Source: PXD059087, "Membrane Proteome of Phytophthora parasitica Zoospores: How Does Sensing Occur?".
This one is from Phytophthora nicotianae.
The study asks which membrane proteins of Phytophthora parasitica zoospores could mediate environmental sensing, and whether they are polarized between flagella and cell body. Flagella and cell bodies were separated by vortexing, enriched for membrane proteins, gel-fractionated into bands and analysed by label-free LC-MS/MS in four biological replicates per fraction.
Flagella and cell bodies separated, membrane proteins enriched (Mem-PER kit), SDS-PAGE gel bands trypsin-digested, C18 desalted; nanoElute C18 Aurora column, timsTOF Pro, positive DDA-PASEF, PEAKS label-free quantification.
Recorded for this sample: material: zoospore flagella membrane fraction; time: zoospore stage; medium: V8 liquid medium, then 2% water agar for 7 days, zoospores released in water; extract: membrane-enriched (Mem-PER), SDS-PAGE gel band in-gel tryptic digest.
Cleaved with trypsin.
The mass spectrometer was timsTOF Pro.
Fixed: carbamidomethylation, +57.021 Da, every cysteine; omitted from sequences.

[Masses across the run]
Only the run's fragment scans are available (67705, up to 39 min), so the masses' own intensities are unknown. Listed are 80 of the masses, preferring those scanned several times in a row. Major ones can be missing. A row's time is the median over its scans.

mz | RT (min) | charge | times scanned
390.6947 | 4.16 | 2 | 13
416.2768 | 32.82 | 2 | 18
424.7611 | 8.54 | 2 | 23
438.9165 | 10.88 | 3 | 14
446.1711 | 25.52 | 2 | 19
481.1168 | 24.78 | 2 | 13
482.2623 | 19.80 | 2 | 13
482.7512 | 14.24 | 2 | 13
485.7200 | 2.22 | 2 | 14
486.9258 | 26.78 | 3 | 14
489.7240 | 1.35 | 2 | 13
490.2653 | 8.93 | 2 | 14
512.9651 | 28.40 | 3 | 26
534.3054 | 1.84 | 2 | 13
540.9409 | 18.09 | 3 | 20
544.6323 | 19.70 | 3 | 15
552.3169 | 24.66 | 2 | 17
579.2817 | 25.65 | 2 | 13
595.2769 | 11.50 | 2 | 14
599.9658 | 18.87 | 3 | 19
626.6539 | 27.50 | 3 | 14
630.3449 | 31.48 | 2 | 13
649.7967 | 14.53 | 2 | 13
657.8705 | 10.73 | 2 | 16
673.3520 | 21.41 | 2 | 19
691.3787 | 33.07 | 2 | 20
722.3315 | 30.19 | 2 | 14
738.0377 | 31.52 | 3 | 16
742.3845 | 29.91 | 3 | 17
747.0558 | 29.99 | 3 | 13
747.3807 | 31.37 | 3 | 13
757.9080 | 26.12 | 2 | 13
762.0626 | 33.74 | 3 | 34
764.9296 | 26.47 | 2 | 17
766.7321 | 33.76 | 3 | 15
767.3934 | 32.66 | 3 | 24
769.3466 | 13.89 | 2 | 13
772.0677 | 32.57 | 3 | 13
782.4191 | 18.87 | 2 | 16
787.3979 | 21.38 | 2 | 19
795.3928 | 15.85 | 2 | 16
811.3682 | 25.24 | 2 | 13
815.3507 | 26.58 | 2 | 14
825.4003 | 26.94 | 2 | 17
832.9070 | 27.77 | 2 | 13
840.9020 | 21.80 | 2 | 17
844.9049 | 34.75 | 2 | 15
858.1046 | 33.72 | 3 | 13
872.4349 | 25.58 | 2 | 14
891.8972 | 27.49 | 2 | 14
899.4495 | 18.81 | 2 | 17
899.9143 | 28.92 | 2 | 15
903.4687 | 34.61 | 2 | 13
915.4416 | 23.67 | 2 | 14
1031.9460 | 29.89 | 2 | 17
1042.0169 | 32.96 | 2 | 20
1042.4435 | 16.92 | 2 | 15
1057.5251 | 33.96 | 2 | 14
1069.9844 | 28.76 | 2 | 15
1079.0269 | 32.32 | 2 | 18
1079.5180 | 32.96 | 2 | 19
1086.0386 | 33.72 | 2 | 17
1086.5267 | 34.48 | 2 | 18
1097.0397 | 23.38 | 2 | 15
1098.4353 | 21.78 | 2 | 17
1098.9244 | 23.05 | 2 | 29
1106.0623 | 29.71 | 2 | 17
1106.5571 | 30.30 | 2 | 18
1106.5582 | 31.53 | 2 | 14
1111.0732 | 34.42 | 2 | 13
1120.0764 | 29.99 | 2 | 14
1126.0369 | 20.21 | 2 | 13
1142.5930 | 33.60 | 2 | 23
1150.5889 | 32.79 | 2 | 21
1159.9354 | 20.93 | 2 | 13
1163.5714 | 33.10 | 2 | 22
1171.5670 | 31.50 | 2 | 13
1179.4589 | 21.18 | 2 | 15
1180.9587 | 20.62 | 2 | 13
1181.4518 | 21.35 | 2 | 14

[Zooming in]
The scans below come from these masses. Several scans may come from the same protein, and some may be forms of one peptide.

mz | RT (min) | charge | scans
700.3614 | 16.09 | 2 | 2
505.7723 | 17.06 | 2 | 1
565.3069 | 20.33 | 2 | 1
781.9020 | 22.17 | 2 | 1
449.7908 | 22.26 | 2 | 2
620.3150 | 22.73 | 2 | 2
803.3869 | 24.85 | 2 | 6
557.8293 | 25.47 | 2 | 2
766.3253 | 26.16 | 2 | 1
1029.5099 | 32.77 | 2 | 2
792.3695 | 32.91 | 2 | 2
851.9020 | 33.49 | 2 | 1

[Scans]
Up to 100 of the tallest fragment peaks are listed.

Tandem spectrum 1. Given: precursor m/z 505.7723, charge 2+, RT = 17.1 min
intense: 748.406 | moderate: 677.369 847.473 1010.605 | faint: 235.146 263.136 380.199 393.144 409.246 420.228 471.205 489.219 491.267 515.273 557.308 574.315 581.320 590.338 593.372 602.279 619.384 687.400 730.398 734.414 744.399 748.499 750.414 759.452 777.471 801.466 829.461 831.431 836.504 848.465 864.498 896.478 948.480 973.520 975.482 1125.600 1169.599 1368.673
Peptide call: YVASVACLK - 99%
What each peak is: 748.41 y7; 677.37 y6; 847.47 y8; 491.27 y4; 590.34 y5; 420.23 y3; 235.15 a2; 730.40 y7-H2O; 263.14 b2; 829.46 y8-H2O
Probable second peptide in the scan: YNDPIYVK/2 at m/z 506.26, with 393.14 b3; 409.25 y3; 619.38 y5; 734.41 y6

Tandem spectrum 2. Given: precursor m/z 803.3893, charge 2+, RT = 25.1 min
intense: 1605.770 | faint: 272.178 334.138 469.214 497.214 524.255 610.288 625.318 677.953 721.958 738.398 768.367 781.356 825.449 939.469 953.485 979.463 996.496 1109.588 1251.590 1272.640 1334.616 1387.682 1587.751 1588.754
Peptide call: AFDYLGNSLTHDPR - 99%
What each peak is: 1605.77 precursor; 1334.62 b12; 272.18 y2; 996.50 y9; 1109.59 y10; 1387.68 y12; 334.14 b3; 469.21 a4; 625.32 y5; 497.21 b4; 939.47 y8; 1272.64 y11; 979.46 y9-NH3; 738.40 y6; 781.36 b7; 524.26 y4; 610.29 b5

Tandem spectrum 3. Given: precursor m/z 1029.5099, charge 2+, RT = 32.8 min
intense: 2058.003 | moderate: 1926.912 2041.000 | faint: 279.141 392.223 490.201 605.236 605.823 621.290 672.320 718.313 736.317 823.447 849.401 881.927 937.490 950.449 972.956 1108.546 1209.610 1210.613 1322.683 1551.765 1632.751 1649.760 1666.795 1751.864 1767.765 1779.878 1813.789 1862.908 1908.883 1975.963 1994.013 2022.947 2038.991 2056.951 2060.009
Peptide call: no confident match

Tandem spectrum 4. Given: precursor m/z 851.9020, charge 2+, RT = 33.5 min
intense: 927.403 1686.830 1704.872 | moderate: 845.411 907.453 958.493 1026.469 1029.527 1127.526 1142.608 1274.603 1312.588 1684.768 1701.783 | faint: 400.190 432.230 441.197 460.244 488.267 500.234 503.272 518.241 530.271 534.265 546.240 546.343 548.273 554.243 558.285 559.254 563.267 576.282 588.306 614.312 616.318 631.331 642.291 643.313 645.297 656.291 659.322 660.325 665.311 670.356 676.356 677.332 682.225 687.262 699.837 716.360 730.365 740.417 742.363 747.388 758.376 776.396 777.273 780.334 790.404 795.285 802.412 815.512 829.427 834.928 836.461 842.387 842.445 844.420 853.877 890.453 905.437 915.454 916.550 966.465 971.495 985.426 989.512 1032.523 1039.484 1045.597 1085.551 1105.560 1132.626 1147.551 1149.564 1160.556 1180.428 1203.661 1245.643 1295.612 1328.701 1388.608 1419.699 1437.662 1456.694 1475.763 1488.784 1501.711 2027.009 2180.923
Peptide call: SNLNFTVFDMSGQSR - 99%
What each peak is: 927.40 y8; 1127.53 y10; 1026.47 y9; 1274.60 y11; 677.33 b6; 780.33 y7; 776.40 b7; 758.38 b7-H2O; 659.32 b6-H2O; 534.27 y5; 576.28 b5; 1501.71 y13; 665.31 y6; 559.25 b5-NH3; 1388.61 y12; 742.36 y13-H2O^2; 905.44 b8-H2O

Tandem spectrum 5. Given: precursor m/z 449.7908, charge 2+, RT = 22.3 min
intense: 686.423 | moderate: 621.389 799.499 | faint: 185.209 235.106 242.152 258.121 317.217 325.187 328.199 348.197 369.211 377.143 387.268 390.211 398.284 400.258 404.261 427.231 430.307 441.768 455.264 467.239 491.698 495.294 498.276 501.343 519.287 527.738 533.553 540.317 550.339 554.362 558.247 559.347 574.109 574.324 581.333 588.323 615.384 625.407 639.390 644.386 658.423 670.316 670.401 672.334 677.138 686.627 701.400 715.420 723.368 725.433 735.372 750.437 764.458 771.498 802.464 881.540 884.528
Peptide call: VLANALGIK - 70%; alternatively VLANALGLK - 30%
The sequence fits with Ile and with Leu.
What each peak is (top candidate): 686.42 y7; 799.50 y8; 501.34 y5; 615.38 y6; 317.22 y3; 400.26 y8^2; 242.15 int(ALG); 430.31 y4; 639.39 b7

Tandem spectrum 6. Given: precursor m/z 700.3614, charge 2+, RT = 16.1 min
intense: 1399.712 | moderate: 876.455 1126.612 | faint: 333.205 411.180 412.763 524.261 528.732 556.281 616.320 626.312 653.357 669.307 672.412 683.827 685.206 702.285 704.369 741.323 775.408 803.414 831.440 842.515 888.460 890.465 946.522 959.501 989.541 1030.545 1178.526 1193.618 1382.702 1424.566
Peptide call: SWHITASNAVTGR - 90%
What each peak is: 1399.71 precursor; 876.46 y9; 1126.61 y11; 524.26 b4; 411.18 b3; 989.54 y10; 775.41 y8; 704.37 y7

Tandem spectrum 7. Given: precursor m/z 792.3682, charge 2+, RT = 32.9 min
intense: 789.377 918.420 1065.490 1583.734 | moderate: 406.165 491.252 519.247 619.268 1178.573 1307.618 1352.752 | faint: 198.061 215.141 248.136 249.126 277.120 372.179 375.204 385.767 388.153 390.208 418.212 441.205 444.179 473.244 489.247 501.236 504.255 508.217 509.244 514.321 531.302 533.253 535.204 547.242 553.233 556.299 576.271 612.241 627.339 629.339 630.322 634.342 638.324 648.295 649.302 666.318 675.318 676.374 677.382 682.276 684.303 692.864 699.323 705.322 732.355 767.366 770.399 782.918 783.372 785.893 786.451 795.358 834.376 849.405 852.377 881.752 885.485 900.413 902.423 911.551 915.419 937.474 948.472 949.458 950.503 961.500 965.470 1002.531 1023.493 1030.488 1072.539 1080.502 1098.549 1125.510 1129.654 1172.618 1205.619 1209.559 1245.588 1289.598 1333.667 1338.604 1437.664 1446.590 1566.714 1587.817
Peptide call: FEEIFEGLDEEAR - 99%
What each peak is: 1583.73 precursor; 1065.49 y9; 789.38 y7; 918.42 y8; 406.17 b3; 1307.62 y11; 519.25 b4; 1178.57 y10; 619.27 y5; 491.25 a4; 795.36 b6; 732.36 y6; 783.37 precursor-H2O^2; 666.32 b5; 638.32 a5; 277.12 b2; 767.37 a6; 900.41 y8-H2O; 249.13 a2; 965.47 b8; 1289.60 y11-H2O; 852.38 b7; 533.25 y9^2; 375.20 y3; 501.24 b4-H2O; 372.18 int(EEI); 937.47 a8; 1080.50 b9; 388.15 b3-H2O; 834.38 b7-H2O

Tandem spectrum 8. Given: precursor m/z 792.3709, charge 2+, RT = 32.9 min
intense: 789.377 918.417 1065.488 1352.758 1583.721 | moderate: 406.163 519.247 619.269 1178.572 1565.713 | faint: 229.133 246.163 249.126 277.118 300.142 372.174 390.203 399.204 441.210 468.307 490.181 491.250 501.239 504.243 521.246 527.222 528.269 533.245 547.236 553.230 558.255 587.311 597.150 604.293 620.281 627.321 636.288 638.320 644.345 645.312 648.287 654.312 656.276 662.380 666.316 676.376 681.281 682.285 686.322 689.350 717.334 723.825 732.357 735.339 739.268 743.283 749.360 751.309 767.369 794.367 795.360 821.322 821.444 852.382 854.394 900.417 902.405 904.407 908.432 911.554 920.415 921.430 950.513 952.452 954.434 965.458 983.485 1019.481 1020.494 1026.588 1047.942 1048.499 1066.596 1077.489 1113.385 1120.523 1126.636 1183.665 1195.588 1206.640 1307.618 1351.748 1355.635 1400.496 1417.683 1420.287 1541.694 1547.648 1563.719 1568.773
The same precursor as scan 7 and at about the same time. Recurring here: scan 7's y5, y6, y7, y8, y9, y9^2, y10 and y11.
Peptide call: FEEIFEGLDEEAR - 99%
What each peak is: 1065.49 y9; 1583.72 precursor; 789.38 y7; 918.42 y8; 1178.57 y10; 406.16 b3; 519.25 b4; 619.27 y5; 732.36 y6; 795.36 b6; 1307.62 y11; 666.32 b5; 491.25 a4; 504.24 y4; 638.32 a5; 852.38 b7; 767.37 a6; 654.31 y11^2; 965.46 b8; 533.25 y9^2; 277.12 b2; 645.31 y11-H2O^2; 390.20 int(EIF); 249.13 a2; 900.42 y8-H2O; 501.24 b4-H2O; 229.13 y2-NH3

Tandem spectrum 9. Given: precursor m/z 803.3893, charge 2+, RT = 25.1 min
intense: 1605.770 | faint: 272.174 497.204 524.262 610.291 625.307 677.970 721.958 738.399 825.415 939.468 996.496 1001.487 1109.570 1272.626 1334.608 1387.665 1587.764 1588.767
Same precursor as scan 2 and at about the same time. Recurring here: that scan's y4, y5, y6, y8, y9, y10, y11 and y12.
Peptide call: AFDYLGNSLTHDPR - 99%
What each peak is: 1605.77 precursor; 1334.61 b12; 996.50 y9; 272.17 y2; 625.31 y5; 1109.57 y10; 825.42 y7; 939.47 y8; 1387.67 y12; 1272.63 y11; 610.29 b5; 497.20 b4; 524.26 y4; 738.40 y6

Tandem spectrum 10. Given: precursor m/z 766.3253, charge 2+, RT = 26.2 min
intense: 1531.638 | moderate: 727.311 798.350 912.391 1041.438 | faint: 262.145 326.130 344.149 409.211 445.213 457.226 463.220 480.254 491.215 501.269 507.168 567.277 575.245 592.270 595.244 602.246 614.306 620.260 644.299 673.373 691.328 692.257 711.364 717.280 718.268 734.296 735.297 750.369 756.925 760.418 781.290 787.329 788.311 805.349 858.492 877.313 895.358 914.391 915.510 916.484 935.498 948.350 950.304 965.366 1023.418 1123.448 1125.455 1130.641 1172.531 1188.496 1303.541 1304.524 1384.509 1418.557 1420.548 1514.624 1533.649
Peptide call: LDDFENACSAFDK - 99%
What each peak is: 1531.64 precursor; 912.39 y8; 798.35 y7; 1041.44 y9; 727.31 y6; 567.28 y5; 620.26 b5; 1418.56 y12; 1188.50 y10; 463.22 y4-NH3; 344.15 b3; 480.25 y4; 788.31 b7-NH3; 805.35 b7; 965.37 b8; 491.22 b4; 409.21 y3; 717.28 b6-NH3; 602.25 b5-H2O; 734.30 b6; 948.35 b8-NH3; 1123.45 b10; 895.36 y8-NH3; 262.15 y2; 1023.42 y9-H2O; 787.33 b7-H2O; 326.13 b3-H2O; 1303.54 y11

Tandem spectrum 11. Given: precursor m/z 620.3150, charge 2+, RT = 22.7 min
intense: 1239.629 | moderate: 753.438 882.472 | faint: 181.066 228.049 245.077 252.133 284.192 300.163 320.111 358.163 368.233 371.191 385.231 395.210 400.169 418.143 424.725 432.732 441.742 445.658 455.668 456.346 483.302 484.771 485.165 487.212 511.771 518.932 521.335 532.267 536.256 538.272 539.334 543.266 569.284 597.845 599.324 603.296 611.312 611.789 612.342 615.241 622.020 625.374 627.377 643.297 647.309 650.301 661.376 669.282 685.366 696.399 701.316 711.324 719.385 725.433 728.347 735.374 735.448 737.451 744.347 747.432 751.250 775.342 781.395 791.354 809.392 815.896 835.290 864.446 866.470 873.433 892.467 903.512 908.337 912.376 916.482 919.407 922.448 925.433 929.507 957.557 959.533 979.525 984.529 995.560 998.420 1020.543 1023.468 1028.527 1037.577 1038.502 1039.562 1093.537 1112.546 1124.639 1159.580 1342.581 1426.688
Peptide call: DELEQLVEHK - 99%
What each peak is: 1239.63 precursor; 882.47 y7; 753.44 y6; 995.56 y8; 625.37 y5; 611.79 precursor-NH3^2; 864.45 y7-H2O; 245.08 b2; 1093.54 b9; 358.16 b3; 487.21 b4; 395.21 y3-H2O; 611.31 precursor-H2O^2; 711.32 b6-NH3; 728.35 b6; 441.74 y7^2; 432.73 y7-H2O^2; 809.39 b7-H2O

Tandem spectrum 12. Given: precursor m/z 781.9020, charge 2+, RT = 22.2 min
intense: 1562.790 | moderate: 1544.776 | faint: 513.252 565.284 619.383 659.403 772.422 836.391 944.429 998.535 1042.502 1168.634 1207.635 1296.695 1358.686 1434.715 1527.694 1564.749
Peptide call: EHQGLSEYPLYVK - 90%
What each peak is: 998.54 y8; 1168.63 y10; 1296.70 y11; 944.43 b8; 619.38 y5; 565.28 b5

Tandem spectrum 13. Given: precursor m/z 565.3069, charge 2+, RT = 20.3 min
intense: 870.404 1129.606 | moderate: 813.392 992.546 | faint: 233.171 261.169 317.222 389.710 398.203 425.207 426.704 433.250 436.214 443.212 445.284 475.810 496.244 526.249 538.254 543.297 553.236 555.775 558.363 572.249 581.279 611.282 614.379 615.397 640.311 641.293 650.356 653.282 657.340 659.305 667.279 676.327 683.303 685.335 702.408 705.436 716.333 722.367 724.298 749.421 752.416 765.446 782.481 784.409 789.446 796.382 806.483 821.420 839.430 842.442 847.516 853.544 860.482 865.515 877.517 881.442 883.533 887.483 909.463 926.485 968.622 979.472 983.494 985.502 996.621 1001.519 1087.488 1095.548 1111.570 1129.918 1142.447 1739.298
Peptide call: HDATFLQLGK - 99%
What each peak is: 1129.61 precursor; 813.39 b7; 992.55 y9; 685.34 b6; 877.52 y8; 983.49 b9; 433.25 int(ATFL); 558.36 y5; 926.49 b8; 705.44 y6; 806.48 y7; 572.25 b5; 657.34 a6; 445.28 y4; 789.45 y7-NH3; 317.22 y3; 860.48 y8-NH3; 909.46 b8-NH3

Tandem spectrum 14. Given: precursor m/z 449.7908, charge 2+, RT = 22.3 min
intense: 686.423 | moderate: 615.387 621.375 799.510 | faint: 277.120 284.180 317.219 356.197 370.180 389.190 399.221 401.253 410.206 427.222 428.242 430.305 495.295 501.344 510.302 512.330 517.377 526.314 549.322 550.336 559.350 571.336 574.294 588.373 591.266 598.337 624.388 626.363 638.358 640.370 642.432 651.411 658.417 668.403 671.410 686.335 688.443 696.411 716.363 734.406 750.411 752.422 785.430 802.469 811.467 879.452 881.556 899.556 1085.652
Peptide call: VLANALGIK - 70%; alternatively VLANALGLK - 30%
The sequence fits with Ile and with Leu.
What each peak is (top candidate): 686.42 y7; 799.51 y8; 615.39 y6; 621.38 b7-H2O; 430.31 y4; 501.34 y5; 317.22 y3; 356.20 int(NALG)

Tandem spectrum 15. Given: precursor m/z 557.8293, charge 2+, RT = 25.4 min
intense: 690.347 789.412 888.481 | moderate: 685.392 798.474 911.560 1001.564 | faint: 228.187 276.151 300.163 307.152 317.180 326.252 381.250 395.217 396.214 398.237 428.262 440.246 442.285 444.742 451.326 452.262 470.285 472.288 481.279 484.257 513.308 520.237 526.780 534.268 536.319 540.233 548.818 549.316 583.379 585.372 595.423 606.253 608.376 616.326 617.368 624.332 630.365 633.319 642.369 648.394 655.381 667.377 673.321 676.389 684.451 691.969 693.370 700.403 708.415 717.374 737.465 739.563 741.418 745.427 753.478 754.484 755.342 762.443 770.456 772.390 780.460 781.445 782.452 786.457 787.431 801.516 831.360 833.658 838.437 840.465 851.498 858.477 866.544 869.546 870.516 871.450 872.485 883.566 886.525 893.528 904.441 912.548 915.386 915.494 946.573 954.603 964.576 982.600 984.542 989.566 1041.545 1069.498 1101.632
Peptide call: ILVVGLDNSGK - 99%
What each peak is: 789.41 y8; 690.35 y7; 888.48 y9; 1001.56 y10; 549.32 precursor-NH3^2; 772.39 y8-NH3; 633.32 y6; 673.32 y7-NH3; 548.82 precursor-H2O^2; 520.24 y5; 984.54 y10-NH3; 444.74 y9^2; 595.42 b6; 871.45 y9-NH3
Probable second peptide in the scan: SLGASDIPSLR/2 at m/z 558.31, with 472.29 y4; 585.37 y5; 700.40 y6; 787.43 y7; 915.49 y9

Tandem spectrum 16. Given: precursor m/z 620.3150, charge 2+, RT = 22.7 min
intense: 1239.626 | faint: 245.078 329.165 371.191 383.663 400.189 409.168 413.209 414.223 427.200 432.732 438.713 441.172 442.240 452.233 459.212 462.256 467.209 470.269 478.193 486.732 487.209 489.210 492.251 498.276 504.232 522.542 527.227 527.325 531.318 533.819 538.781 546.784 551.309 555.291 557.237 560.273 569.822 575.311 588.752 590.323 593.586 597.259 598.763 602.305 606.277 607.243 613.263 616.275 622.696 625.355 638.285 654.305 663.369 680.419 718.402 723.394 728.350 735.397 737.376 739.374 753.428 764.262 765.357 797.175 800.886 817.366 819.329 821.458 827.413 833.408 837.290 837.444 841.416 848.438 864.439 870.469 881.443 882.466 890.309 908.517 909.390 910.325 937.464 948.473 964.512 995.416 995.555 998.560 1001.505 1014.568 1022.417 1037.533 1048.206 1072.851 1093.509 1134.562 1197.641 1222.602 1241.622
Same precursor as scan 11 and at about the same time. Recurring here: scan 11's b2, b4, b6, y6, y7 and y8.
Peptide call: DELEQLVEHK - 99%
What each peak is: 1239.63 precursor; 995.56 y8; 882.47 y7; 753.43 y6; 625.36 y5; 1093.51 b9; 487.21 b4; 728.35 b6; 498.28 y8^2; 413.21 y3; 827.41 b7; 245.08 b2; 432.73 y7-H2O^2; 597.26 b5-H2O; 371.19 int(LEQ)

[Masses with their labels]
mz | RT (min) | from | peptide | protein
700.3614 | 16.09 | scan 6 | SWHITASNAVTGR | ADP-ribosylation factor-like protein 6 (W2NAC4)
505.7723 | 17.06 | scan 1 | YVASVACLK | Mitogen-activated protein kinase kinase 2 (W2KLC9)
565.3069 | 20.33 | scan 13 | HDATFLQLGK | Mitogen-activated protein kinase kinase 2 (W2KLC9)
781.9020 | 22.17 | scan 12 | EHQGLSEYPLYVK | Mitogen-activated protein kinase kinase 2 (W2KLC9)
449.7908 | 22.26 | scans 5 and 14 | VLANALGIK (I or L uncertain) | ADP-ribosylation factor-like protein 6 (W2NAC4)
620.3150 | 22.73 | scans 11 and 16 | DELEQLVEHK | ADP-ribosylation factor-like protein 6 (W2NAC4)
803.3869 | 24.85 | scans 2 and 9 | AFDYLGNSLTHDPR | Mitogen-activated protein kinase kinase 2 (W2KLC9)
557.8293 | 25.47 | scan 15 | ILVVGLDNSGK | ADP-ribosylation factor-like protein 6 (W2NAC4)
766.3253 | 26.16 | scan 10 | LDDFENACSAFDK | Mitogen-activated protein kinase kinase 2 (W2KLC9)
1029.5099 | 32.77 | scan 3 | unlabelled | -
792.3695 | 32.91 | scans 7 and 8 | FEEIFEGLDEEAR | Mitogen-activated protein kinase kinase 2 (W2KLC9)
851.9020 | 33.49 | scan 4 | SNLNFTVFDMSGQSR | ADP-ribosylation factor-like protein 6 (W2NAC4)

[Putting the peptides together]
- Scans 1, 2, 7, 8, 9, 10, 12 and 13: 6 peptides of Mitogen-activated protein kinase kinase 2 (AM588_10008210, W2KLC9). These scans cover residues 60-72, 167-176, 221-234, 286-294, 351-363 and 397-409 of its 428 residues.
- Scans 4, 5, 6, 11, 14, 15 and 16: 5 peptides of ADP-ribosylation factor-like protein 6 (L914_10132, W2NAC4). These scans cover residues 6-14, 20-30, 61-75, 107-116 and 156-168 of its 188 residues.